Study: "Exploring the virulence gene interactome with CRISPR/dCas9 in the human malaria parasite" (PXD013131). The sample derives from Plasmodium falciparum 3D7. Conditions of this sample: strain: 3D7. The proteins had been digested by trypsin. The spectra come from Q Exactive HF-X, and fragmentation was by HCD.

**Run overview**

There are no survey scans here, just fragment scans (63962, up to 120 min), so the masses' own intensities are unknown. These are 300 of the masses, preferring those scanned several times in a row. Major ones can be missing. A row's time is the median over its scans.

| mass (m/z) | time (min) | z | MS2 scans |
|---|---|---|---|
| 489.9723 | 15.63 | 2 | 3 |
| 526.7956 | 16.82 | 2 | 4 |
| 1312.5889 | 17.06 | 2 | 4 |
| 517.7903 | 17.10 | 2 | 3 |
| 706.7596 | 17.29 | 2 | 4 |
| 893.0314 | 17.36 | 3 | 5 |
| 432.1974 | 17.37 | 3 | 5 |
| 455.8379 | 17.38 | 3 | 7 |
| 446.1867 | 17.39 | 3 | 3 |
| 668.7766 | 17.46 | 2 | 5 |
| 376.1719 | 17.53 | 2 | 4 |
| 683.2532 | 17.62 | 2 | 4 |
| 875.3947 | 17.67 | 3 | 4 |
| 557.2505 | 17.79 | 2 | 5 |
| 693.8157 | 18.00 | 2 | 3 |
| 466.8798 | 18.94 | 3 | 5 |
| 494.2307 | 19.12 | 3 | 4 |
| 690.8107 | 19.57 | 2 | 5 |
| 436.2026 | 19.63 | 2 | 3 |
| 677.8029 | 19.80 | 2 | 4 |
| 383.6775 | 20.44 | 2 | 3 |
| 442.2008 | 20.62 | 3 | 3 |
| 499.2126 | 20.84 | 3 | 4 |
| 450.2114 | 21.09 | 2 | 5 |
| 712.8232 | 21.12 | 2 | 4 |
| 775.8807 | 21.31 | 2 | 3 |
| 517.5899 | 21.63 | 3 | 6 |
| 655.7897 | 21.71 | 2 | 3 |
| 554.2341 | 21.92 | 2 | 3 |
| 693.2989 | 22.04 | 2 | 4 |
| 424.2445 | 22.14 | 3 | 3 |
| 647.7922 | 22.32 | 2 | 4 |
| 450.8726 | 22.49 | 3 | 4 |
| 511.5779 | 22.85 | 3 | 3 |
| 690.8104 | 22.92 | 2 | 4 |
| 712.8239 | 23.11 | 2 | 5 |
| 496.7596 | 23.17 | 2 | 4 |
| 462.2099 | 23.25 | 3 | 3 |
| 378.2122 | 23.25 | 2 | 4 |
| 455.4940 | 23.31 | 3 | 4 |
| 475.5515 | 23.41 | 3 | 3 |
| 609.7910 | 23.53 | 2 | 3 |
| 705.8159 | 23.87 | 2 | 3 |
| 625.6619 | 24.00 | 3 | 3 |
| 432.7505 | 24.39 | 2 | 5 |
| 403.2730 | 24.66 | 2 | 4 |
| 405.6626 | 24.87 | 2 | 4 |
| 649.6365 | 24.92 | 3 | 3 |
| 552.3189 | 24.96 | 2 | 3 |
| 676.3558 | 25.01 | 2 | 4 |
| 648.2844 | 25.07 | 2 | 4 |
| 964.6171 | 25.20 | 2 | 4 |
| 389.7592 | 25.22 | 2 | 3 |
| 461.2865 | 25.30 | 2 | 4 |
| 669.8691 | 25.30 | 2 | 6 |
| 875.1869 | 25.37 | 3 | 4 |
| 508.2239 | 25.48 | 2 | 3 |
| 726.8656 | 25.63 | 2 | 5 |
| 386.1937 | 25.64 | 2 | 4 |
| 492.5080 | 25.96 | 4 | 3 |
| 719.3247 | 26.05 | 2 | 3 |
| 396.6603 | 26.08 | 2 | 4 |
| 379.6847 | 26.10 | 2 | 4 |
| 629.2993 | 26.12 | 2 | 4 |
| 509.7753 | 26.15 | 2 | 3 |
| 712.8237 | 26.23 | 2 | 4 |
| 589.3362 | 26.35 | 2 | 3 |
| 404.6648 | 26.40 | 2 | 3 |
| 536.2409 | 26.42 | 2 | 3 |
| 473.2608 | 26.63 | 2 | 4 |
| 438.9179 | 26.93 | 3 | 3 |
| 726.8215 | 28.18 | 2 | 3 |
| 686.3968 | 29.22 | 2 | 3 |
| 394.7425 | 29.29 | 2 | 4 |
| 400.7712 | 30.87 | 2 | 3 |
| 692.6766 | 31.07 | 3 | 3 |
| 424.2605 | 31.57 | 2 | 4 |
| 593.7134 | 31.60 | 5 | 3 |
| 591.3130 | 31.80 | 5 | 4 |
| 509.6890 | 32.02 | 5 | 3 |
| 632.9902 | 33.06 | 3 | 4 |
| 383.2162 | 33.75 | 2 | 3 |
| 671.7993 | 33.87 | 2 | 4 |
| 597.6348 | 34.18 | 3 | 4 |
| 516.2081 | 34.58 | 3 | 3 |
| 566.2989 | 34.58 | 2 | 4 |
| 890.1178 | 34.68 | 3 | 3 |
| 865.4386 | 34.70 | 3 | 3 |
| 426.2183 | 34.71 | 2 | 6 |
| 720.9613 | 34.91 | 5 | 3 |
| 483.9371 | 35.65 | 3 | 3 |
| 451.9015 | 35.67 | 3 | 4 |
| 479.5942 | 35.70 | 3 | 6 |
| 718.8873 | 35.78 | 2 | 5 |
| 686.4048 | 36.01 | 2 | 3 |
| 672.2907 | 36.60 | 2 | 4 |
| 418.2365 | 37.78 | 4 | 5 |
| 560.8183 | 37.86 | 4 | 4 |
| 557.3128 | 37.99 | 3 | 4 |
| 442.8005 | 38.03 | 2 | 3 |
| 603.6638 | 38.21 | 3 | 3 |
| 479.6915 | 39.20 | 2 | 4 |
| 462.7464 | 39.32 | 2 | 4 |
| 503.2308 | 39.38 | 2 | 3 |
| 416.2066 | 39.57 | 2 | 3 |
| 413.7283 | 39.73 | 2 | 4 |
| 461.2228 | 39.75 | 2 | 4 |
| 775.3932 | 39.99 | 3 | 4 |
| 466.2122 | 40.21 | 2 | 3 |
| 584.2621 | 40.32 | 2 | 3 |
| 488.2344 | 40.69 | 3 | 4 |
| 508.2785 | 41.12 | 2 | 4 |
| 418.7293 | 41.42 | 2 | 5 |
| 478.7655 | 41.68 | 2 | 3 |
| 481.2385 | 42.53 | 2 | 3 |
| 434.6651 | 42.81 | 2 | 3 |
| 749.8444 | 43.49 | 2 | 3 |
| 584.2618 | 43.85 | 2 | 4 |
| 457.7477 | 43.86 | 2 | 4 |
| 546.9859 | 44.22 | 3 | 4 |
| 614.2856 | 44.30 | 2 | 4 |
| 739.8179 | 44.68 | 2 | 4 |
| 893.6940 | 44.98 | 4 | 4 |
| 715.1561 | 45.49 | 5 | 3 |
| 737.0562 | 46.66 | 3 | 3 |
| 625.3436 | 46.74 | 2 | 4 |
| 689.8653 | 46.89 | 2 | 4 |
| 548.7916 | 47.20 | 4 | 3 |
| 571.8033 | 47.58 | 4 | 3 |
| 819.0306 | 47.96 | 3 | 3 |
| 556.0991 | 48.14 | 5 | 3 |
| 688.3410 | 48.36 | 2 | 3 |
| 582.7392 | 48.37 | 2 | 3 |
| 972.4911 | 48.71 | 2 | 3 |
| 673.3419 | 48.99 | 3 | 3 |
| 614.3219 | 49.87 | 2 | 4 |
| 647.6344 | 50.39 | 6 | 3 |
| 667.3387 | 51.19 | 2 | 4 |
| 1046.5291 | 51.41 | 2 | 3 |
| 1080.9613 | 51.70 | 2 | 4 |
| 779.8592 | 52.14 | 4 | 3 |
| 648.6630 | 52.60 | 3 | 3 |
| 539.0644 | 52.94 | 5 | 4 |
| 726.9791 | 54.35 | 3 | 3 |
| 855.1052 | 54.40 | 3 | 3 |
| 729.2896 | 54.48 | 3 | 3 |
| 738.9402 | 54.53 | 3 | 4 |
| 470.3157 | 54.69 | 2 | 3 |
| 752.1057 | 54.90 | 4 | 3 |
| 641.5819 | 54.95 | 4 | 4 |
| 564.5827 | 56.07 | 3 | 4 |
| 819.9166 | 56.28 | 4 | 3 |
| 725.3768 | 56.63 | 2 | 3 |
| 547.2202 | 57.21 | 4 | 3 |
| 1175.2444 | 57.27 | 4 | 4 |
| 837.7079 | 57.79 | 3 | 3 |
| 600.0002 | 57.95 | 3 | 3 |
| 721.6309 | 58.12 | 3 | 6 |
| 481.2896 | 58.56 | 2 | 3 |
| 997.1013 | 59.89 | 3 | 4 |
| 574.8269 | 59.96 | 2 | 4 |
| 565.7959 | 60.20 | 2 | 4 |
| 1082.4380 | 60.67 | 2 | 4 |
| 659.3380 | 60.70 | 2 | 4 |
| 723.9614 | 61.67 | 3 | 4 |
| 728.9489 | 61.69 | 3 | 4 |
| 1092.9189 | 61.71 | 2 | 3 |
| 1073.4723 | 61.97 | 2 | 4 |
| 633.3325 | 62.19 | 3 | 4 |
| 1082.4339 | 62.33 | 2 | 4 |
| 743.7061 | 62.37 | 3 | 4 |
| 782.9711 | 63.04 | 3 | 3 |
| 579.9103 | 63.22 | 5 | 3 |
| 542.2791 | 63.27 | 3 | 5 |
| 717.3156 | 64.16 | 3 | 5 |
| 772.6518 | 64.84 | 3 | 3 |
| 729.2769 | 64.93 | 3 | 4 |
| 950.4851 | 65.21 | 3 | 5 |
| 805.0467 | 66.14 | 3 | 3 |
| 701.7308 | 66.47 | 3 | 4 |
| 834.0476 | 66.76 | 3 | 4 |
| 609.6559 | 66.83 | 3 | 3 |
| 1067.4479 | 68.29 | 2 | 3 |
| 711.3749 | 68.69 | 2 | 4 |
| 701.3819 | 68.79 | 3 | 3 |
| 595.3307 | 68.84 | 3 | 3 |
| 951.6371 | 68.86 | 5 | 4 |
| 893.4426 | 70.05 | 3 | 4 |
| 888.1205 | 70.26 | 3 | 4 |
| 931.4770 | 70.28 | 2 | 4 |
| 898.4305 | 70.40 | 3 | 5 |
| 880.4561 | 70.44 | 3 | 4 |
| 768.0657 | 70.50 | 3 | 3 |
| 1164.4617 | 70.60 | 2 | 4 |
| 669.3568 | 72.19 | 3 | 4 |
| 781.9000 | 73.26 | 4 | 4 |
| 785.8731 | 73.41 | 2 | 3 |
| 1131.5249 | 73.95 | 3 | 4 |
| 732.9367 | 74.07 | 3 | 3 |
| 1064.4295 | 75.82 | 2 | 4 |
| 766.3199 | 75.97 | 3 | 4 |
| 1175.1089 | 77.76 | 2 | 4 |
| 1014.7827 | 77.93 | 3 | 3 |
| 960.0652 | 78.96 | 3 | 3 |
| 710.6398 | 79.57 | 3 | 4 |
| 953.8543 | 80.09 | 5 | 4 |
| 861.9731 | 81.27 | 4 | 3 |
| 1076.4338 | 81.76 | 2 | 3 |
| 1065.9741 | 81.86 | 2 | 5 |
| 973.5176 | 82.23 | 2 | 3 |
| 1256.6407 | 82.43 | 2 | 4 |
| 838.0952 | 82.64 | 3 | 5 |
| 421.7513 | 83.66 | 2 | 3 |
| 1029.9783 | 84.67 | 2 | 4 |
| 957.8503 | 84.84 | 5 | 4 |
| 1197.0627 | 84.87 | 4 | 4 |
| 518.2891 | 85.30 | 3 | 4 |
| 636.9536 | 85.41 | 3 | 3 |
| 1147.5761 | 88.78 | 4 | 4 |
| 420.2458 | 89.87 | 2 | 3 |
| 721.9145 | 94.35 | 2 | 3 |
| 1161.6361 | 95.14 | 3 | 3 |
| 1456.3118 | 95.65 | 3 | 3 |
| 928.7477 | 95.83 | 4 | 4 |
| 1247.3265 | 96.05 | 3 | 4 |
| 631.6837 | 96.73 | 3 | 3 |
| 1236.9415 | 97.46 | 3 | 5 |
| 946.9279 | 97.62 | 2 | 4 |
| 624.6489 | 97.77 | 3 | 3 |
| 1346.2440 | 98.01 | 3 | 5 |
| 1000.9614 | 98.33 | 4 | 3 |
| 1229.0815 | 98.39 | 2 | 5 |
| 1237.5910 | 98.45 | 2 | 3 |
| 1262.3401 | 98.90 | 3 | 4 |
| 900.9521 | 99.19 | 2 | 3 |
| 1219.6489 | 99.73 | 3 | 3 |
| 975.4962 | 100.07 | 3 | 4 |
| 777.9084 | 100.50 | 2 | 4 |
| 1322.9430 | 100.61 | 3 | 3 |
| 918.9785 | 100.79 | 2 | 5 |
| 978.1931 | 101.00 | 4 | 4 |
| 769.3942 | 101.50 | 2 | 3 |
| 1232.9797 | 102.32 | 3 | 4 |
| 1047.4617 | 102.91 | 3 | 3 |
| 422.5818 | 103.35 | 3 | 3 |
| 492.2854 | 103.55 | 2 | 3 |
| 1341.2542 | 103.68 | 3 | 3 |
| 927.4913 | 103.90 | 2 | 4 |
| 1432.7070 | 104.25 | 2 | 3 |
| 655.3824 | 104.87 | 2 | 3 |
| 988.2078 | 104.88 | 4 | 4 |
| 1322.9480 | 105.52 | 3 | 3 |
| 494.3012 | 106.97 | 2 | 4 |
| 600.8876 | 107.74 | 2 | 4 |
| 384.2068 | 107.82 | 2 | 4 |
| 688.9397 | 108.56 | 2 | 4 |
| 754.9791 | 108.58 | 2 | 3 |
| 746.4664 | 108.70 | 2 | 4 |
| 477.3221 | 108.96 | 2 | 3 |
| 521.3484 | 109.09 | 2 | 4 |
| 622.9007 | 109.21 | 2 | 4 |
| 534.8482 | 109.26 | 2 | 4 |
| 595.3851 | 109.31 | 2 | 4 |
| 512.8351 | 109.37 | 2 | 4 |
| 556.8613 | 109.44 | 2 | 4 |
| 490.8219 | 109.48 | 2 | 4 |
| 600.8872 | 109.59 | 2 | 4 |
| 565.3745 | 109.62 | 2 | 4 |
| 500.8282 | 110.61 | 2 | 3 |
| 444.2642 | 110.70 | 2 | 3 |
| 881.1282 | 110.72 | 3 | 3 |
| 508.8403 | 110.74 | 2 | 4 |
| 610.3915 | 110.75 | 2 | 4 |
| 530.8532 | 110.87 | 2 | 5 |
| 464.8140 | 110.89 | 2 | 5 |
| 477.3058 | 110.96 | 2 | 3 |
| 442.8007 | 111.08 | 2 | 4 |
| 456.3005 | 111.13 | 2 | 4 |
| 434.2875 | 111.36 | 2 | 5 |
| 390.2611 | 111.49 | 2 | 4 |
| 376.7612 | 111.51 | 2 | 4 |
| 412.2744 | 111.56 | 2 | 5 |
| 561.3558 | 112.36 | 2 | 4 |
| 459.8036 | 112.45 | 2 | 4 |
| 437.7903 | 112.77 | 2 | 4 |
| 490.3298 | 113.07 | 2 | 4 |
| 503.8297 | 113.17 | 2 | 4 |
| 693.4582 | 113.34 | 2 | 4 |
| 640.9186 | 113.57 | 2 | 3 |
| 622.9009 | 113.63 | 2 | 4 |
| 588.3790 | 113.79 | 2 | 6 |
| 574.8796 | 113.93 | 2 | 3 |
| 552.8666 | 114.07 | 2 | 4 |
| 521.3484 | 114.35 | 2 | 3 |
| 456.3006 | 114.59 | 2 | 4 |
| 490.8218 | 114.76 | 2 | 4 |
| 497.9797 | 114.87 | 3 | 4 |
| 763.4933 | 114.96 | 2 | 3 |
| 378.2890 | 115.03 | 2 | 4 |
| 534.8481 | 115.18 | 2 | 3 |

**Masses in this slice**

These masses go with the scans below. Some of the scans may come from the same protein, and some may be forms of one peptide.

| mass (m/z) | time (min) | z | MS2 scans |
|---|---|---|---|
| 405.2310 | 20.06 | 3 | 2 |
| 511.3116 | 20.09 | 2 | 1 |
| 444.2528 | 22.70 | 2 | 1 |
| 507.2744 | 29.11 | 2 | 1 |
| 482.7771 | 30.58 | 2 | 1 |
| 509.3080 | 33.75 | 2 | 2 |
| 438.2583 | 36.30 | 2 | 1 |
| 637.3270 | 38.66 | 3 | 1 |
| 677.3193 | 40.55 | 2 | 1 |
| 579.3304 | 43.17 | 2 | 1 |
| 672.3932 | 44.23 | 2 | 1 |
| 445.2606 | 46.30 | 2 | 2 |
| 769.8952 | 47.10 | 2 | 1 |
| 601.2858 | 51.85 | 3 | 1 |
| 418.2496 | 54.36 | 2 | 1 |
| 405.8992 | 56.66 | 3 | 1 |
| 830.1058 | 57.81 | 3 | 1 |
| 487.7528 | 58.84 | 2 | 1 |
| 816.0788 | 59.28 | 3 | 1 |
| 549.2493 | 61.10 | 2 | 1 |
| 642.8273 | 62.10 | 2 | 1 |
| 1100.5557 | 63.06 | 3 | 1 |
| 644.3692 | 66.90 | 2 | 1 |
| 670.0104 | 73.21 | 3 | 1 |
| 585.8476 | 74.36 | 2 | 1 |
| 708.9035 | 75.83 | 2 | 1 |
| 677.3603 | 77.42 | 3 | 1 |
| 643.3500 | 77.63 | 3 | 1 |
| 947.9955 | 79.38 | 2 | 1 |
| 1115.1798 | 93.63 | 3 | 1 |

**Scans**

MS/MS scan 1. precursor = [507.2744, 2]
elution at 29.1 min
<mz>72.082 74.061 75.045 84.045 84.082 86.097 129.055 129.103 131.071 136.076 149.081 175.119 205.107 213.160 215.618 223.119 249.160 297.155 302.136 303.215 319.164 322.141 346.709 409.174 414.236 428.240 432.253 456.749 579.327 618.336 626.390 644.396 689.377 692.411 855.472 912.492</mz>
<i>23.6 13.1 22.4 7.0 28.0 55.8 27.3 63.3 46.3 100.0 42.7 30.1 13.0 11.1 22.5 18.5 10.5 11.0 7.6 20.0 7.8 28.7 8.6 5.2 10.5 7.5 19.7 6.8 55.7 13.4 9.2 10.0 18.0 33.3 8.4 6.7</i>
ID: TGYIFEKR
Conf.: 99%
Also possible: n/a
Peak annotations: {"136.076": "imm(Y)", "86.097": "imm(L/I)", "579.327": "y4", "692.411": "y5", "175.119": "y1", "322.141": "b3", "84.082": "imm(K-NH3)", "303.215": "y2", "432.253": "y3", "74.061": "a1", "346.709": "y5^2+", "855.472": "y6", "428.240": "y6^2+", "84.045": "imm(E-H2O)", "456.749": "y7^2+", "912.492": "y7"}

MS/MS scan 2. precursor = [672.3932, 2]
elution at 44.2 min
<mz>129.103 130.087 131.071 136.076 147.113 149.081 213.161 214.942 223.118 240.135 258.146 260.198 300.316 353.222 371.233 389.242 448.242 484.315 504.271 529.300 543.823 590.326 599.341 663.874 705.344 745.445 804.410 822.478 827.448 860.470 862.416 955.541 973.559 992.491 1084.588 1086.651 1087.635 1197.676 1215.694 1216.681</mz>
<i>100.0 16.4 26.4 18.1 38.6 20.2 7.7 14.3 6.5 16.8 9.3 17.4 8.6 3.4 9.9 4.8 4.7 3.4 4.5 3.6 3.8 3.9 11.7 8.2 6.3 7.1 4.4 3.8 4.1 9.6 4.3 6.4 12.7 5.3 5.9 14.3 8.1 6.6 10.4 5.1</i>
ID: KELLDKLDELK
Conf.: 99%
Also possible: n/a
Peak annotations: {"129.103": "y1-H2O", "147.113": "y1", "260.198": "y2", "240.135": "b2-H2O", "130.087": "y1-NH3", "1086.651": "y9", "973.559": "y8", "599.341": "b5", "1215.694": "y10", "371.233": "b3", "860.470": "y7", "258.146": "b2", "663.874": "p-NH3^2+", "745.445": "y6", "1197.676": "b10", "955.541": "b8", "1084.588": "b9", "389.242": "y3", "504.271": "y4", "590.326": "b10-H2O^2+", "543.823": "y9^2+", "484.315": "b4", "353.222": "b3-H2O"}

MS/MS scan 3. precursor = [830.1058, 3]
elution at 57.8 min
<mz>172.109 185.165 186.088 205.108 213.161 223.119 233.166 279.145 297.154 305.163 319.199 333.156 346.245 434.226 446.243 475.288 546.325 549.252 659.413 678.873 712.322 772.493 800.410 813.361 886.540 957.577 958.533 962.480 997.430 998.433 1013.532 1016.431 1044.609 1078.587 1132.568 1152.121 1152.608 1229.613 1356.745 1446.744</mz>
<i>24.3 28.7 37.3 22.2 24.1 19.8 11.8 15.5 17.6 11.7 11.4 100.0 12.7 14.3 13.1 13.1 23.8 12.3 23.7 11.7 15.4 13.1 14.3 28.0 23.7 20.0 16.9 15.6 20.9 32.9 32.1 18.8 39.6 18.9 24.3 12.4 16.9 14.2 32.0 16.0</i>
ID: no reliable match

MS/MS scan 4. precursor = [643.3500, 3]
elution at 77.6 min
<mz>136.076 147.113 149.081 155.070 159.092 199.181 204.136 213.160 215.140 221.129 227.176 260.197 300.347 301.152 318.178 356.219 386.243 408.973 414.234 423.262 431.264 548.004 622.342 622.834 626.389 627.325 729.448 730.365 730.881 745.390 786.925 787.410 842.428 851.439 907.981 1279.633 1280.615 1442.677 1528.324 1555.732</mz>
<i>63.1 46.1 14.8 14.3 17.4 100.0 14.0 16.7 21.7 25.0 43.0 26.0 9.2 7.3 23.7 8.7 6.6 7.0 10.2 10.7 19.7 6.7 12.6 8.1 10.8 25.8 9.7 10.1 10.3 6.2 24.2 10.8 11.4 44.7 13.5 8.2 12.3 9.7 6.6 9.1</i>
ID: LLELTDYRESLATYLK
Conf.: 99%
Also possible: n/a
Peak annotations: {"199.181": "a2", "136.076": "imm(Y)", "147.113": "y1", "851.439": "y14^2+", "227.176": "b2", "260.197": "y2", "786.925": "y13^2+", "215.140": "int. LT", "907.981": "y15^2+", "622.342": "y10^2+", "842.428": "y14-H2O^2+", "423.262": "y3", "356.219": "b3"}

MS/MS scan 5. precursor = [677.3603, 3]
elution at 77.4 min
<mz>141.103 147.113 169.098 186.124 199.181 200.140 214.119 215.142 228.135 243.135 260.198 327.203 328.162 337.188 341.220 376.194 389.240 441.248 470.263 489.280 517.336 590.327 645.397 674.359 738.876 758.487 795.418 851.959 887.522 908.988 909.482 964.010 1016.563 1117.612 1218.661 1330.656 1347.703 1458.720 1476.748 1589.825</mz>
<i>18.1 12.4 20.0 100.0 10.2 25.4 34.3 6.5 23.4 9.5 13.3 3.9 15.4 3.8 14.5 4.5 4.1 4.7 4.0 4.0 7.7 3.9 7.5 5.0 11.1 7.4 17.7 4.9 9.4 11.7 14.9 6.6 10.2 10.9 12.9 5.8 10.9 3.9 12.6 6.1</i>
ID: NVNLLEETTEEIQKEIK
Conf.: 99%
Also possible: n/a
Peak annotations: {"186.124": "a2", "214.119": "b2", "200.140": "int. NL-CO", "228.135": "int. NL", "795.418": "y13^2+", "328.162": "b3", "909.482": "y15^2+ isotope", "341.220": "int. NLL", "260.198": "y2", "1218.661": "y10", "1476.748": "y12", "147.113": "y1", "908.988": "y15^2+", "738.876": "y12^2+", "1347.703": "y11", "1117.612": "y9", "1016.563": "y8", "243.135": "int. LE", "887.522": "y7", "517.336": "y4", "645.397": "y5", "1589.825": "y13", "674.359": "y11^2+", "851.959": "y14^2+", "441.248": "b4", "389.240": "y3", "470.263": "int. NLLE", "327.203": "int. VNL"}

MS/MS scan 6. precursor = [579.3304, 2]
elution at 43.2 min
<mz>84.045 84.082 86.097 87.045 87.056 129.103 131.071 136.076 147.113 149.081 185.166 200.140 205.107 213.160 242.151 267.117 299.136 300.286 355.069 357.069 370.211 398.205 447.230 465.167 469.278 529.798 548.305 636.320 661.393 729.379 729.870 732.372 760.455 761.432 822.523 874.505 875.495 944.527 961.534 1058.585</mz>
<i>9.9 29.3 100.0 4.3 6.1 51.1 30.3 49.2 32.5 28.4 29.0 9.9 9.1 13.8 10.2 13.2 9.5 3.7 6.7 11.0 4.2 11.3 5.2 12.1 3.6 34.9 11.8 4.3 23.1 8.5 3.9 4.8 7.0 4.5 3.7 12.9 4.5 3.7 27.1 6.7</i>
ID: VPSNVLSNSLK
Conf.: 99%
Also possible: n/a
Peak annotations: {"86.097": "imm(L/I)", "129.103": "y1-H2O", "529.798": "y10^2+", "147.113": "y1", "84.082": "imm(K-NH3)", "185.166": "int. VL-CO", "961.534": "y9", "661.393": "y6", "213.160": "int. VL", "874.505": "y8", "548.305": "y5", "398.205": "b4", "299.136": "int. PSN", "760.455": "y7", "1058.585": "y10", "87.056": "imm(N)", "370.211": "a4"}

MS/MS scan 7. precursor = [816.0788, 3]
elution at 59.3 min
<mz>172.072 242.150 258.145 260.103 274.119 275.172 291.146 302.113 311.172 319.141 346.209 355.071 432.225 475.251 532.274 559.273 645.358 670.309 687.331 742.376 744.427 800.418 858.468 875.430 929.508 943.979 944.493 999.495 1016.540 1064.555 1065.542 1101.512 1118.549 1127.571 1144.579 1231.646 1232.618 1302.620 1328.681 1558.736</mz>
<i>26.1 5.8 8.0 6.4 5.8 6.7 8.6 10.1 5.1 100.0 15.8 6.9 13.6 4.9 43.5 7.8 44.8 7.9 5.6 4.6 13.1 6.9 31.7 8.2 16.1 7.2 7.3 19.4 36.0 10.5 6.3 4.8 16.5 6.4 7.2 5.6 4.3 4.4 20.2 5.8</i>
ID: NGFIQSLKDDPSQSANVLGEAQK
Conf.: 99%
Also possible: n/a
Peak annotations: {"319.141": "b3", "645.358": "y6", "532.274": "y5", "1016.540": "y10", "858.468": "y8", "172.072": "b2", "1328.681": "y13", "1118.549": "b10", "929.508": "y9", "346.209": "y3", "432.225": "b4", "744.427": "y7", "1064.555": "y20^2+", "302.113": "b3-NH3", "291.146": "a3", "258.145": "y2-NH3", "943.979": "y18^2+", "275.172": "y2", "1127.571": "y11-NH3", "1558.736": "y15", "242.150": "int. IQ", "475.251": "y4"}

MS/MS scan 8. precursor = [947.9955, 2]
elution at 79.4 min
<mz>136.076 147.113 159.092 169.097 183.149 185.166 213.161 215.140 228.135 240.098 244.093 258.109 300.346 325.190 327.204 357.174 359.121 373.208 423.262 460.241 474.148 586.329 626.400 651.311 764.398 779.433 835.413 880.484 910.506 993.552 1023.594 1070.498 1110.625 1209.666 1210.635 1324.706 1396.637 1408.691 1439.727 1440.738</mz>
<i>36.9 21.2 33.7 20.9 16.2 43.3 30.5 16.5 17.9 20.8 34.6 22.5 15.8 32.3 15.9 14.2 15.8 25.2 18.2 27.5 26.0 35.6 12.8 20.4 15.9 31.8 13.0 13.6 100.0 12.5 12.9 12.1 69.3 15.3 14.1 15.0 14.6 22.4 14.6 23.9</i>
ID: VLNEDDVSLPNIYYIK
Conf.: 99%
Also possible: n/a
Peak annotations: {"910.506": "y7", "1110.625": "y9", "185.166": "a2", "136.076": "imm(Y)", "586.329": "y4", "244.093": "int. NE", "325.190": "int. LPN", "213.161": "b2", "474.148": "int. NEDD", "1440.738": "y12 isotope", "147.113": "y1", "651.311": "int. PNIYY", "423.262": "y3", "228.135": "int. LN", "764.398": "int. PNIYYI", "327.204": "b3", "359.121": "int. NED", "1324.706": "y11", "1439.727": "y12", "1023.594": "y8"}

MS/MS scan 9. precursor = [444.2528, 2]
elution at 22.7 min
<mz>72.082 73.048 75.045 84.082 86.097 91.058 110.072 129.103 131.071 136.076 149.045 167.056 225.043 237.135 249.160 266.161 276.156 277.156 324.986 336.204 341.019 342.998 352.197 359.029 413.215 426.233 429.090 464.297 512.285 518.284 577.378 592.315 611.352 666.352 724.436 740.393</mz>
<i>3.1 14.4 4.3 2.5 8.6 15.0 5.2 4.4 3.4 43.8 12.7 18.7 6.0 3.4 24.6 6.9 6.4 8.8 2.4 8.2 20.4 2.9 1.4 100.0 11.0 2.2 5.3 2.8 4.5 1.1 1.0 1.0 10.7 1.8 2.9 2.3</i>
ID: YLVVHKE
Conf.: 99%
Also possible: n/a
Peak annotations: {"136.076": "imm(Y)", "249.160": "a2", "413.215": "y3", "611.352": "y5", "277.156": "b2", "86.097": "imm(L/I)", "336.204": "int. VVH", "276.156": "y2", "110.072": "imm(H)", "512.285": "y4", "72.082": "imm(V)", "724.436": "y6", "464.297": "int. VVHK", "84.082": "imm(K-NH3)"}

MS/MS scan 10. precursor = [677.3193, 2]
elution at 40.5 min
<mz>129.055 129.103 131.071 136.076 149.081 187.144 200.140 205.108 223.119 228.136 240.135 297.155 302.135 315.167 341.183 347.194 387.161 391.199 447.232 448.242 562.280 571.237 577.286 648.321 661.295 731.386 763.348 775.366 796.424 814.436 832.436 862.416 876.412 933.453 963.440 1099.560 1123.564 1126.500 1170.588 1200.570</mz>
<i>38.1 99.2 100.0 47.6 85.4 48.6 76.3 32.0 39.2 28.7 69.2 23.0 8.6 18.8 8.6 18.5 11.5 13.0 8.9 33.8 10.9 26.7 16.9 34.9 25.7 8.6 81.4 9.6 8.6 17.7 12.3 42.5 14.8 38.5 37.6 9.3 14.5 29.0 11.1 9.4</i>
ID: NLYSTVEDEQR
Conf.: 90%
Also possible: n/a
Peak annotations: {"200.140": "a2", "136.076": "imm(Y)", "963.440": "y8", "1126.500": "y9", "228.136": "b2", "876.412": "y7", "391.199": "b3", "775.366": "y6"}

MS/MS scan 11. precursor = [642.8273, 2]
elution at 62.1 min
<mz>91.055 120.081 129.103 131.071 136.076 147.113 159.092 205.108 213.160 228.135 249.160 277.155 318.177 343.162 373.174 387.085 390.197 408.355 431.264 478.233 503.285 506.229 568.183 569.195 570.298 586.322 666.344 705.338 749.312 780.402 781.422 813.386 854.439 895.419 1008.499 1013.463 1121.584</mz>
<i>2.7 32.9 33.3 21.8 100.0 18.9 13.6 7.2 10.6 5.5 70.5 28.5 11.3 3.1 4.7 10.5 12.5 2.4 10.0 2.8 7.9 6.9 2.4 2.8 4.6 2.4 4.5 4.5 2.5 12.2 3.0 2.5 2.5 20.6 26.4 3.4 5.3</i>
ID: YLIDNYLNEK
Conf.: 99%
Also possible: n/a
Peak annotations: {"136.076": "imm(Y)", "249.160": "a2", "129.103": "y1-H2O", "277.155": "b2", "1008.499": "y8", "895.419": "y7", "147.113": "y1", "390.197": "y3", "780.402": "y6", "503.285": "y4", "506.229": "int. IDNY", "228.135": "int. LN", "1121.584": "y9", "373.174": "y3-NH3", "666.344": "y5", "343.162": "int. IDN"}

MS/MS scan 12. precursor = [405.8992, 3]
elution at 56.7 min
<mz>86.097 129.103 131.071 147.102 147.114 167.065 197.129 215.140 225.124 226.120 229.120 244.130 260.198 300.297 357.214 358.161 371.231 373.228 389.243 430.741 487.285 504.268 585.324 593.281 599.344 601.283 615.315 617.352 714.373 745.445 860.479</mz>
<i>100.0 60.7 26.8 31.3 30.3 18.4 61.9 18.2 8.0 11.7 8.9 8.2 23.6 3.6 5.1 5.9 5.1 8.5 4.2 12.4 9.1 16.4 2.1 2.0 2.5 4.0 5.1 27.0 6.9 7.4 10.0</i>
Relative to scan 2, this peptide measures about 128.10 Da lighter. Recurring here: that scan's y1, y2, y3, y4, y6 and y7.
ID: ELLDKLDELK
Conf.: 99%
Also possible: n/a
Peak annotations: {"86.097": "imm(L/I)", "129.103": "y1-H2O", "147.114": "y1", "617.352": "y5", "260.198": "y2", "215.140": "a2", "504.268": "y4", "430.741": "y7^2+", "860.479": "y7", "487.285": "y8^2+", "229.120": "int. LD", "373.228": "y6^2+", "244.130": "int. DK", "225.124": "b2-H2O", "745.445": "y6", "358.161": "int. LDE", "371.231": "y3-H2O", "357.214": "int. LDK", "389.243": "y3", "599.344": "b5"}

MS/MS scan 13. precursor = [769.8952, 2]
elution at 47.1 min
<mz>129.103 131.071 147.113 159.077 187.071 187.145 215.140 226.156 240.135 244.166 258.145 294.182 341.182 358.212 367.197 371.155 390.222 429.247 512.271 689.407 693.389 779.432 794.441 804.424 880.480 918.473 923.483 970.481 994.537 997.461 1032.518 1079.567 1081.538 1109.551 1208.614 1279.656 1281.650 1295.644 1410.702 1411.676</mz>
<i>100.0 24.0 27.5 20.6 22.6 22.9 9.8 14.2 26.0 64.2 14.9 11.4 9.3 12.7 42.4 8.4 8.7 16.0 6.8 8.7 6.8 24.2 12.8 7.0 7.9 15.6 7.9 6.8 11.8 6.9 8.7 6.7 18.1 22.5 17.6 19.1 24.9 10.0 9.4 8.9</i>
ID: KESLYNDFIANPK
Conf.: 99%
Also possible: n/a
Peak annotations: {"129.103": "y1-H2O", "244.166": "y2", "147.113": "y1", "240.135": "b2-H2O", "1281.650": "y11", "1081.538": "y9", "429.247": "y4", "918.473": "y8", "258.145": "b2", "226.156": "y2-H2O", "358.212": "y3", "1295.644": "b11", "1410.702": "y12", "341.182": "y3-NH3", "689.407": "y6", "804.424": "y7", "997.461": "b8"}

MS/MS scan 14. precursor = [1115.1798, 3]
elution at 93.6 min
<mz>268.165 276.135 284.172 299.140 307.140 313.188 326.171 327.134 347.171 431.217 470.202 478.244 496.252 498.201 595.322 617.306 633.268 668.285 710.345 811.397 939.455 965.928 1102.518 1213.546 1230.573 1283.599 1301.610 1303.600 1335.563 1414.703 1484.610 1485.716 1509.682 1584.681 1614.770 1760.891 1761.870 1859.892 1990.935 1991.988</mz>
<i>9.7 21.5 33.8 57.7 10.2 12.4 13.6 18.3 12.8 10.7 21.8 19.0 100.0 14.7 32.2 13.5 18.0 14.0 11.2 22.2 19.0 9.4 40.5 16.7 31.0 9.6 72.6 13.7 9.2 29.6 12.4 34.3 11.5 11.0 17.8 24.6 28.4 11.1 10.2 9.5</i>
ID: no confident match

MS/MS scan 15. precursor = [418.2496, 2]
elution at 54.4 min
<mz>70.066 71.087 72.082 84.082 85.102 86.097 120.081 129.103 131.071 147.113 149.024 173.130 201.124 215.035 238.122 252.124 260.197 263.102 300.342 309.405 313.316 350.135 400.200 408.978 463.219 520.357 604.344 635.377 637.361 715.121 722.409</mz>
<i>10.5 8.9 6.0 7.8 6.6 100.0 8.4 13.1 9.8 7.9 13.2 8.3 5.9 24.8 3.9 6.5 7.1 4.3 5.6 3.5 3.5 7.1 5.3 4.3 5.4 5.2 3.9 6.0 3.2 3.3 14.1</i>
ID: ISDFLLK
Conf.: 99%
Also possible: n/a
Peak annotations: {"86.097": "imm(L/I)", "722.409": "y6", "129.103": "y1-H2O", "120.081": "imm(F)", "173.130": "a2", "147.113": "y1", "84.082": "imm(K-NH3)", "350.135": "int. SDF", "260.197": "y2", "635.377": "y5", "201.124": "b2", "463.219": "b4", "263.102": "int. DF"}

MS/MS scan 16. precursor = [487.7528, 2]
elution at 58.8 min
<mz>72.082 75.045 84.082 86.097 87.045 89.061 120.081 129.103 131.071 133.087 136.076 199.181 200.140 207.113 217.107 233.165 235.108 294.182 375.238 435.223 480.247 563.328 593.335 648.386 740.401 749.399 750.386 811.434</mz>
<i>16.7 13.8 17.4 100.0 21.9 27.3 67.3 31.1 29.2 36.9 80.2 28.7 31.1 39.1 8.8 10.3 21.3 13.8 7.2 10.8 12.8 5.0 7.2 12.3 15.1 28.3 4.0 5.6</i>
ID: YAFIGEFK
Conf.: 99%
Also possible: n/a
Peak annotations: {"86.097": "imm(L/I)", "136.076": "imm(Y)", "120.081": "imm(F)", "207.113": "a2", "129.103": "y1-H2O", "235.108": "b2", "84.082": "imm(K-NH3)", "740.401": "y6", "294.182": "y2", "480.247": "y4", "593.335": "y5", "811.434": "y7"}

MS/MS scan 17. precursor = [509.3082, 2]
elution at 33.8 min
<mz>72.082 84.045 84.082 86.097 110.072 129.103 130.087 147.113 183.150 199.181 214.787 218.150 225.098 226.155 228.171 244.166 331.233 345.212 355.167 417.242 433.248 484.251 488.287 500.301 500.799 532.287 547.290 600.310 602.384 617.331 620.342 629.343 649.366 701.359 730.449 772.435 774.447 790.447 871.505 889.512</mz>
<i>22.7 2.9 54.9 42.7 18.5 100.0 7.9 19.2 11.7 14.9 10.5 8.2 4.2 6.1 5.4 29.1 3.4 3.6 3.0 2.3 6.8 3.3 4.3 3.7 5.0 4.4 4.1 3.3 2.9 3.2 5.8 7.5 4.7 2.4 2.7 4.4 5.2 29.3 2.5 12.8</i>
ID: KVGLGFATPK
Conf.: 99%
Also possible: n/a
Peak annotations: {"129.103": "y1-H2O", "84.082": "imm(K-NH3)", "86.097": "imm(L/I)", "790.447": "y8", "244.166": "y2", "72.082": "imm(V)", "147.113": "y1", "889.512": "y9", "130.087": "y1-NH3", "226.155": "y2-H2O", "620.342": "y6", "228.171": "b2", "774.447": "b8", "500.799": "p-NH3^2+", "772.435": "y8-H2O", "500.301": "p-H2O^2+", "345.212": "y3", "871.505": "b9"}

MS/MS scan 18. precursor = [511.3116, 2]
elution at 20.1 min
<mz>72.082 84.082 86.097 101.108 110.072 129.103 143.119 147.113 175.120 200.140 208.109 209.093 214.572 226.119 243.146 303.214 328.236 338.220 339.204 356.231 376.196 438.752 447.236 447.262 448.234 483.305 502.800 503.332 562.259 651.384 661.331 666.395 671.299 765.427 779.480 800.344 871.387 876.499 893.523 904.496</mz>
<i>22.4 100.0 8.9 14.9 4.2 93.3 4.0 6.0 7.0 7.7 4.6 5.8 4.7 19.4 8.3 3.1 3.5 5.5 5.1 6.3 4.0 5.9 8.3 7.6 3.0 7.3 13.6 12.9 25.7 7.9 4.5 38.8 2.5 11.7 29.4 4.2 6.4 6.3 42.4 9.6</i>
ID: KNIYSIRK
Conf.: 99%
Also possible: n/a
Peak annotations: {"84.082": "imm(K-NH3)", "129.103": "y1-H2O", "893.523": "y7", "666.395": "y5", "779.480": "y6", "226.119": "b2-NH3", "101.108": "a1", "502.800": "p-NH3^2+", "503.332": "y4", "86.097": "imm(L/I)", "243.146": "b2", "447.262": "y7^2+", "356.231": "b3", "876.499": "y7-NH3", "147.113": "y1", "438.752": "y7-NH3^2+", "338.220": "b3-H2O", "339.204": "b3-NH3", "328.236": "a3", "303.214": "y2"}

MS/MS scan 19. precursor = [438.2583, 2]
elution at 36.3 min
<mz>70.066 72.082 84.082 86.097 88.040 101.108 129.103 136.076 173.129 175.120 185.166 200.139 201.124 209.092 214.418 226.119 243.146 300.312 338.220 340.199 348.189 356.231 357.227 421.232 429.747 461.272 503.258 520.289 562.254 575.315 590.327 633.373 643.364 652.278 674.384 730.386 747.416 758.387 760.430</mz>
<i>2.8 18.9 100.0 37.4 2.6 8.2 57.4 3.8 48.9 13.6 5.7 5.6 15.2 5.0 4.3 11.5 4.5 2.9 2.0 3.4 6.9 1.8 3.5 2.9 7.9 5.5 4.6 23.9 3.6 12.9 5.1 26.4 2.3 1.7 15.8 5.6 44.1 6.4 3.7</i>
Relative to scan 18, the neutral mass is about 146.11 Da lighter. The peaks in common include scan 18's b2 and b3. Moved by the same mass: scan 18's y4 to 357.227 (y3 here), y5 to 520.289 (y4 here), y6 to 633.373 (y5 here), y7 to 747.416 (y6 here).
ID: KNIYS[Dehydrated]IR
Conf.: 90%
Also possible: n/a
Peak annotations: {"84.082": "imm(K-NH3)", "747.416": "y6", "86.097": "imm(L/I)", "633.373": "y5", "520.289": "y4", "175.120": "y1", "226.119": "b2-NH3", "101.108": "a1", "429.747": "p-NH3^2+", "730.386": "y6-NH3", "503.258": "y4-NH3", "243.146": "b2", "136.076": "imm(Y)", "357.227": "y3", "340.199": "y3-NH3", "338.220": "b3-H2O", "356.231": "b3"}

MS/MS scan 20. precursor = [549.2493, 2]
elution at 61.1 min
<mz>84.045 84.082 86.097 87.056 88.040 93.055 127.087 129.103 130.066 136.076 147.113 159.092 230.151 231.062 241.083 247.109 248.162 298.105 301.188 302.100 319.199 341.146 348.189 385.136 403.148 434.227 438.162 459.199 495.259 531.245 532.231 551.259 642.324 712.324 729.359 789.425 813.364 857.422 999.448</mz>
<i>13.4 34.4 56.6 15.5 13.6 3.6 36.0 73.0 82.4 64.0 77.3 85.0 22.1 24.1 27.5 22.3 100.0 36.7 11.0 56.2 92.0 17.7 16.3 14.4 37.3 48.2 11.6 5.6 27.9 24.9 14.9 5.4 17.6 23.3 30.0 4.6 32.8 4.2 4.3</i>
ID: [Gln->pyro-Glu]-QEGASFFNSK
Conf.: 99%
Also possible: n/a
Peak annotations: {"147.113": "y1", "129.103": "y1-H2O", "298.105": "b3", "84.082": "imm(K-NH3)", "729.359": "y6", "495.259": "y4", "241.083": "b2", "642.324": "y5", "348.189": "y3", "87.056": "imm(N)", "84.045": "a1", "438.162": "b5-H2O", "857.422": "y8"}

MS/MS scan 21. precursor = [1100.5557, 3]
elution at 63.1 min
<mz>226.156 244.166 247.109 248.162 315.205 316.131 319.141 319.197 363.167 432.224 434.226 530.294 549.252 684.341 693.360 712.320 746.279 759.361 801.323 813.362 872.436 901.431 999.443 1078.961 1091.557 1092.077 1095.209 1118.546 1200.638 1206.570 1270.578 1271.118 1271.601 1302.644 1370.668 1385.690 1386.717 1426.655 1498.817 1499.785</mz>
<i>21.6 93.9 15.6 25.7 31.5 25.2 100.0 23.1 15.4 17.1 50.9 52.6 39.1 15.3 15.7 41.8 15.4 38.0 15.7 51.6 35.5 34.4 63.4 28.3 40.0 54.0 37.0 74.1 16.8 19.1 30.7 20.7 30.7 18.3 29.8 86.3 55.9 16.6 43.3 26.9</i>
Against scan 7, the neutral mass is about 853.43 Da heavier. Recurring here: scan 7's b3, b4 and b10. Shifted by that mass, divided by the ion's charge: that scan's y5 to 1385.690 (y13 here), y18^2+ to 1370.668 (y26^2+ here).
ID: NGFIQSLKDDPSQSANVLGEAQKLNDSQAPK
Conf.: 90%
Also possible: n/a
Peak annotations: {"319.141": "b3", "244.166": "y2", "1385.690": "y13", "1118.546": "b10", "530.294": "y5", "1091.557": "y21^2+", "759.361": "y7", "872.436": "y8", "901.431": "b17^2+", "315.205": "y3", "1370.668": "y26^2+", "226.156": "y2-H2O", "1206.570": "y23^2+", "1302.644": "b12", "432.224": "b4", "693.360": "y13^2+", "684.341": "y13-H2O^2+"}

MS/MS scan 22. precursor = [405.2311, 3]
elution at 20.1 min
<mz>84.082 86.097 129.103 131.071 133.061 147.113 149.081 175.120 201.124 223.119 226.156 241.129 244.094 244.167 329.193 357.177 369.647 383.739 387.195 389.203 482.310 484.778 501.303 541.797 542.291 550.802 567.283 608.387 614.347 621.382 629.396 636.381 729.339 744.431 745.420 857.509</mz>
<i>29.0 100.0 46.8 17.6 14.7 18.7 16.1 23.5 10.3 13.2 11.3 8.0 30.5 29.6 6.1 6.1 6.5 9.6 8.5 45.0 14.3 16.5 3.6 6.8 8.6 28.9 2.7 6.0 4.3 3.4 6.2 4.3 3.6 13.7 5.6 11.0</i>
ID: LDQLDKEKPK
Conf.: 99%
Also possible: n/a
Peak annotations: {"86.097": "imm(L/I)", "129.103": "y1-H2O", "244.094": "int. DQ", "244.167": "y2", "84.082": "imm(K-NH3)", "550.802": "y9^2+", "147.113": "y1", "484.778": "y8-NH3^2+", "744.431": "y6", "226.156": "y2-H2O", "857.509": "y7", "201.124": "a2", "542.291": "y9-NH3^2+", "541.797": "y9-H2O^2+", "629.396": "y5", "329.193": "y8^3+", "357.177": "b3", "501.303": "y4", "567.283": "b5-H2O"}

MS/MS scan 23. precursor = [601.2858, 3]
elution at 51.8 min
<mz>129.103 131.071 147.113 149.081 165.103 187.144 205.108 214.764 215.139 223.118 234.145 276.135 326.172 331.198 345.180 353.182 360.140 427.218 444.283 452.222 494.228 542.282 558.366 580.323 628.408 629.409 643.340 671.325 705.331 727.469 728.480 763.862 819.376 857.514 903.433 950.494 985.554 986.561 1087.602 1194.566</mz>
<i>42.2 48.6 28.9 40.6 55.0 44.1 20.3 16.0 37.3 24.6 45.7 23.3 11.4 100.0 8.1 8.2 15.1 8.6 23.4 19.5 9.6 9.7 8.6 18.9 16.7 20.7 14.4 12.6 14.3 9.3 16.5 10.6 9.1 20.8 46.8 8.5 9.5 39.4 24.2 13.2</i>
ID: FQNAFDETNKLMESK
Conf.: 99%
Also possible: n/a
Peak annotations: {"234.145": "y2", "129.103": "y1-H2O", "147.113": "y1", "276.135": "b2", "1194.566": "y10", "671.325": "y11^2+", "763.862": "y13^2+", "494.228": "y4", "950.494": "y8", "345.180": "y3-H2O"}
Likely also present: ITEEVAIIPSK (2+, m/z 600.35): b2 215.139, y3 331.198, y4 444.283, y6 628.408, y7 727.469, y9 985.554

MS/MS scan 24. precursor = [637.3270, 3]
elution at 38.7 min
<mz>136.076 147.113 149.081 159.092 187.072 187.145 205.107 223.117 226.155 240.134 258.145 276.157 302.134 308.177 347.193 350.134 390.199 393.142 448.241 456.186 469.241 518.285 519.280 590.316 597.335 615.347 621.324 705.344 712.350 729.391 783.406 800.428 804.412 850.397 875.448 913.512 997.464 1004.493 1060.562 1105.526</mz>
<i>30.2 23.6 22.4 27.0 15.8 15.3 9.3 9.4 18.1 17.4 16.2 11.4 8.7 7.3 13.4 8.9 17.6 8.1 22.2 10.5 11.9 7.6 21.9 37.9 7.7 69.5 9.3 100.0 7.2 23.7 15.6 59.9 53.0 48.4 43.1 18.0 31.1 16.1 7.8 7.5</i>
Against scan 13, this peptide measures about 371.18 Da heavier. Recurring here: that scan's b2, b8 and y1. Moved by the same mass: scan 13's y2 to 615.347 (y5 here), y3 to 729.391 (y6 here), y4 to 800.428 (y7 here).
ID: KESLYNDFIANPKNEK
Conf.: 99%
Also possible: n/a
Peak annotations: {"615.347": "y5", "800.428": "y7", "850.397": "b7", "997.464": "b8", "136.076": "imm(Y)", "729.391": "y6", "147.113": "y1", "226.155": "int. PK", "913.512": "y8", "390.199": "y3", "240.134": "b2-H2O", "258.145": "b2", "783.406": "y13^2+", "469.241": "int. PKNE", "276.157": "y2", "621.324": "b5", "393.142": "int. YND", "597.335": "y5-H2O", "308.177": "y5^2+"}

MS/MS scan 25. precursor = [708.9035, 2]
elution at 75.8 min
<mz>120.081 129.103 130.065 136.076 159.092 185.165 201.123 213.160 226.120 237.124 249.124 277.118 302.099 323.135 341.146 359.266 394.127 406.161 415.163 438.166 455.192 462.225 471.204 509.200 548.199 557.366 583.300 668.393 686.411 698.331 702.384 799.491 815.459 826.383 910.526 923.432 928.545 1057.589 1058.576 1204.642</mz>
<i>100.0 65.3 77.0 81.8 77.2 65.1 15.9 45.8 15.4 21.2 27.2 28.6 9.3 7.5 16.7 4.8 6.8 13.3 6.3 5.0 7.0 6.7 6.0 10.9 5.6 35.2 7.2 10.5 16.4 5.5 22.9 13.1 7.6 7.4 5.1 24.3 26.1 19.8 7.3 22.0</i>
ID: VLFEEIEPTLVK
Conf.: 99%
Also possible: n/a
Peak annotations: {"120.081": "imm(F)", "129.103": "y1-H2O", "185.165": "a2", "213.160": "b2", "557.366": "y5", "928.545": "y8", "1204.642": "y10", "1057.589": "y9", "686.411": "y6", "406.161": "int. FEE", "799.491": "y7", "668.393": "y6-H2O", "910.526": "y8-H2O", "359.266": "y3"}

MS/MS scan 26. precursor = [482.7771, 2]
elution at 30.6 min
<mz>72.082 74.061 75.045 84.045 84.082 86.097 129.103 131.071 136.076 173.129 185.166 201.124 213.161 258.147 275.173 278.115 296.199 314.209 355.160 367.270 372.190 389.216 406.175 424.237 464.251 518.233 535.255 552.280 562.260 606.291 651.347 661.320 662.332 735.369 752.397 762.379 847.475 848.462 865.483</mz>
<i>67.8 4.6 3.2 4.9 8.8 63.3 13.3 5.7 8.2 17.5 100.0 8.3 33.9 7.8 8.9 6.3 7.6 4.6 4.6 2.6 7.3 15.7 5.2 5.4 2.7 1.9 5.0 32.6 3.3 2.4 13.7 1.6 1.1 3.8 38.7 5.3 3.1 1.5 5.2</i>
ID: VLTVYNQK
Conf.: 99%
Also possible: n/a
Peak annotations: {"185.166": "a2", "72.082": "imm(V)", "86.097": "imm(L/I)", "752.397": "y6", "213.161": "b2", "552.280": "y4", "173.129": "int. TV-CO", "389.216": "y3", "651.347": "y5", "129.103": "y1-H2O", "275.173": "y2", "84.082": "imm(K-NH3)", "201.124": "int. TV", "136.076": "imm(Y)", "258.147": "y2-NH3", "296.199": "b3-H2O", "372.190": "y3-NH3", "278.115": "int. YN", "424.237": "y7-H2O^2+", "406.175": "int. YNQ", "865.483": "y7", "535.255": "y4-NH3", "84.045": "imm(Q-NH3)", "314.209": "b3", "74.061": "imm(T)", "735.369": "y6-NH3", "847.475": "y7-H2O", "848.462": "y7-NH3"}

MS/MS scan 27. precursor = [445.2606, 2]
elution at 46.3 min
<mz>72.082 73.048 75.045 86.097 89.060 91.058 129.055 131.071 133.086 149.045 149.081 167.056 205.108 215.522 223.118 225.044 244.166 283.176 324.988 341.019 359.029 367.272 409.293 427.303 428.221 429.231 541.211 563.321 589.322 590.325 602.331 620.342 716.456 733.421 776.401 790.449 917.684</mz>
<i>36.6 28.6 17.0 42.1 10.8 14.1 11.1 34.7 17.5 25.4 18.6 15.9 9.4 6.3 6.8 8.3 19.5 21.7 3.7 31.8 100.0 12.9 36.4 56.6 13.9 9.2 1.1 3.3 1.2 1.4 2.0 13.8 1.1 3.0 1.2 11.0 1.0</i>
Compared with scan 17, the neutral mass is about 128.10 Da lighter. Recurring here: scan 17's y2, y6 and y8.
ID: VGLGFATPK
Conf.: 99%
Also possible: n/a
Peak annotations: {"86.097": "imm(L/I)", "72.082": "imm(V)", "244.166": "y2", "620.342": "y6", "790.449": "y8", "563.321": "y5", "733.421": "y7", "602.331": "y6-H2O"}

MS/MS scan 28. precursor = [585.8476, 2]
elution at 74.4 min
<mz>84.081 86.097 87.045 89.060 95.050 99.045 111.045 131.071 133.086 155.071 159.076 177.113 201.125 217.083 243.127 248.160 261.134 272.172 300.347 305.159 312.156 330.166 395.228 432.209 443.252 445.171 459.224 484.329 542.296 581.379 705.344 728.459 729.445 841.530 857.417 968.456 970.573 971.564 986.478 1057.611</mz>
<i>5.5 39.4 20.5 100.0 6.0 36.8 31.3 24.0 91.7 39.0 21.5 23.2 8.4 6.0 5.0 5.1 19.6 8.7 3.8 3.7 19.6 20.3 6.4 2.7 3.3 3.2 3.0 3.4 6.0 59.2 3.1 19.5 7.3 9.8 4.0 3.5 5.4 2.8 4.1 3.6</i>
ID: LSELFPIVPR
Conf.: 99%
Also possible: n/a
Peak annotations: {"581.379": "y5", "86.097": "imm(L/I)", "330.166": "b3", "312.156": "b3-H2O", "728.459": "y6", "841.530": "y7", "272.172": "y2", "201.125": "b2", "970.573": "y8", "1057.611": "y9", "484.329": "y4", "443.252": "b4"}

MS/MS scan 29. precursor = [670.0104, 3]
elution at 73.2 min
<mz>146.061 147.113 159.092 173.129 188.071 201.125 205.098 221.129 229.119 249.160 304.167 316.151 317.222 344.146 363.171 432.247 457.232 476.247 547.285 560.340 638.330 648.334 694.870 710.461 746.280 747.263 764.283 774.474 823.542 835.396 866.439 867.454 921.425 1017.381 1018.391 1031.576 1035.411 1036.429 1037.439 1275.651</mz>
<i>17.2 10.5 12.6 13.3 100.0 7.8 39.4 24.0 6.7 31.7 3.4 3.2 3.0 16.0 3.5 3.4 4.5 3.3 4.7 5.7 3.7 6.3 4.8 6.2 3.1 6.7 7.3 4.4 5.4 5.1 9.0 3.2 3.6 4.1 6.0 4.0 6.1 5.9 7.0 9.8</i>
ID: YLDDLIDEEQTIKDAVK
Conf.: 99%
Also possible: n/a
Peak annotations: {"249.160": "a2", "344.146": "int. LDD", "147.113": "y1", "1275.651": "y11", "866.439": "y15^2+", "560.340": "y5", "694.870": "y12^2+", "457.232": "int. LDDL", "774.474": "y7", "1031.576": "y9", "638.330": "y11^2+", "432.247": "y4", "317.222": "y3"}

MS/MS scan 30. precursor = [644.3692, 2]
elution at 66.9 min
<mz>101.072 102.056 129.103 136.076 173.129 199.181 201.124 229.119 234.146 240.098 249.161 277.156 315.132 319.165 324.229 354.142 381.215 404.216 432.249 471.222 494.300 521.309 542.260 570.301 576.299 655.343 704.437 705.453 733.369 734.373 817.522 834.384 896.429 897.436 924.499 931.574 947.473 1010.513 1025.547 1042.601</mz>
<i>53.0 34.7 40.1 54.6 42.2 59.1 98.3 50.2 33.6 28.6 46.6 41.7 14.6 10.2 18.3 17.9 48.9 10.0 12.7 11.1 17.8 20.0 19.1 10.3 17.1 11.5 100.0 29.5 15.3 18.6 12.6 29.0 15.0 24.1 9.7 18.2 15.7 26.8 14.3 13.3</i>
ID: VEQNLPLIFSK
Conf.: 99%
Also possible: n/a
Peak annotations: {"704.437": "y6", "201.124": "a2", "101.072": "imm(Q)", "229.119": "b2", "381.215": "y3", "129.103": "y1-H2O", "102.056": "imm(E)", "234.146": "y2", "521.309": "y9-H2O^2+", "324.229": "int. LPL", "931.574": "y8", "494.300": "y4", "1042.601": "y9-NH3", "817.522": "y7", "471.222": "b4"}

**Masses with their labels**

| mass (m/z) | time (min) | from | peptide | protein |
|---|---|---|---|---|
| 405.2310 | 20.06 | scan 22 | LDQLDKEKPK | RhopH3 (or a close relative) |
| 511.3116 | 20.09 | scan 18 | KNIYSIRK | spa of Staphylococcus aureus, a contaminant |
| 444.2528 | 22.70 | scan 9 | YLVVHKE | 60S ribosomal protein L35, putative (Q8IIB4) |
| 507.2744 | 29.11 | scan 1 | TGYIFEKR | Pre-mRNA-processing factor 19 (O77325) |
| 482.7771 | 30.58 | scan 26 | VLTVYNQK | 60S ribosomal protein L35, putative (Q8IIB4) |
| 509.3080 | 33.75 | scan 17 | KVGLGFATPK | 40S ribosomal protein S11, putative (O77381) |
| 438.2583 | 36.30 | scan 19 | KNIYS[Dehydrated]IR | spa of Staphylococcus aureus, a contaminant |
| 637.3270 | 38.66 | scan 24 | KESLYNDFIANPKNEK | TMEM205-like domain-containing protein (Q8I546) |
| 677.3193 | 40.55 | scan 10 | NLYSTVEDEQR | RhopH3 |
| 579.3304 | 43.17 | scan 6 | VPSNVLSNSLK | Selenide water dikinase, putative (Q8I348) |
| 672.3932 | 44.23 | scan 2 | KELLDKLDELK | 60S ribosomal protein L35, putative (Q8IIB4) |
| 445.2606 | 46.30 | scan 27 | VGLGFATPK | 40S ribosomal protein S11, putative (O77381) |
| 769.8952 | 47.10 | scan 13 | KESLYNDFIANPK | TMEM205-like domain-containing protein (Q8I546) |
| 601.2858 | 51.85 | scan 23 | FQNAFDETNKLMESK | Nucleolar protein 5, putative (Q8IJV7) |
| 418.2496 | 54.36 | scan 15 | ISDFLLK | U4/U6 snRNA-associated-splicing factor, putative (Q8I2U4) |
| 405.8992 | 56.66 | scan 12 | ELLDKLDELK | 60S ribosomal protein L35, putative (Q8IIB4) |
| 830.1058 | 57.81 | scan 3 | not assigned | - |
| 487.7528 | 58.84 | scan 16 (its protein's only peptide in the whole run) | YAFIGEFK | Apicoplast integral membrane protein, putative (Q8IJJ0) (rests on one peptide) |
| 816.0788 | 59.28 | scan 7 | NGFIQSLKDDPSQSANVLGEAQK | spa of Staphylococcus aureus, a contaminant |
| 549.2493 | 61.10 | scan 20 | [Gln->pyro-Glu]-QEGASFFNSK | 40S ribosomal protein S11, putative (O77381) |
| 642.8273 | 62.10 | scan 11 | YLIDNYLNEK | Selenide water dikinase, putative (Q8I348) |
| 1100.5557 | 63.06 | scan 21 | NGFIQSLKDDPSQSANVLGEAQKLNDSQAPK | spa of Staphylococcus aureus, a contaminant |
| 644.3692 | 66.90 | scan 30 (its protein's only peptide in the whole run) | VEQNLPLIFSK | Ribosome biogenesis regulatory protein (Q8IIB5) (rests on one peptide) |
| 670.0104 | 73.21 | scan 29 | YLDDLIDEEQTIKDAVK | Rhoptry-associated membrane antigen (C0H4M0) |
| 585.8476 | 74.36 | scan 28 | LSELFPIVPR | Erythrocyte membrane protein 3 (O96124) |
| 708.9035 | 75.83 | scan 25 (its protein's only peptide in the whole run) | VLFEEIEPTLVK | MAL13P1.96 (rests on one peptide) |
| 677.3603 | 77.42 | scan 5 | NVNLLEETTEEIQKEIK | Nucleolar protein 5, putative (Q8IJV7) |
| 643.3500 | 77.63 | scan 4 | LLELTDYRESLATYLK | Nucleolar protein 5, putative (Q8IJV7) |
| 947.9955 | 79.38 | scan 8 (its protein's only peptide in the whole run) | VLNEDDVSLPNIYYIK | Rhoptry protein RHOP148 (A0A5K1K9G4) (rests on one peptide) |
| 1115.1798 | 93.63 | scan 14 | not assigned | - |

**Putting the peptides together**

- Scans 2, 9, 12 and 26: 4 peptides of 60S ribosomal protein L35, putative (PF3D7_1124900, Q8IIB4). These scans cover residues 15-25, 56-63 and 118-124 of its 124 residues.
- Scans 4, 5 and 23: 3 peptides of Nucleolar protein 5, putative (PF3D7_1008800, Q8IJV7). These scans cover residues 54-68, 222-238 and 264-279 of its 469 residues.
- Scans 6 and 11: 2 peptides of Selenide water dikinase, putative (PF3D7_0910400, Q8I348). These scans cover residues 523-532 and 711-721 of its 1193 residues.
- Scans 7, 18, 19 and 21: 4 peptides of Immunoglobulin G-binding protein A (spa, P38507, Staphylococcus aureus), a common contaminant. These scans cover residues 4-11 and 62-92 of its 508 residues.
- Scans 10 and 22: 2 peptides of High molecular weight rhoptry protein 3 (RhopH3, Q8I395). These scans cover residues 201-211 and 857-866 of its 897 residues. 1 of the peptides could also come from a close relative.
- Scans 13 and 24: 2 peptides of TMEM205-like domain-containing protein (PF3D7_1237700, Q8I546). These scans cover residues 159-174 of its 210 residues.
- Scans 17, 20 and 27: 3 peptides of 40S ribosomal protein S11, putative (PF3D7_0317600, O77381). These scans cover residues 16-25 and 40-49 of its 161 residues.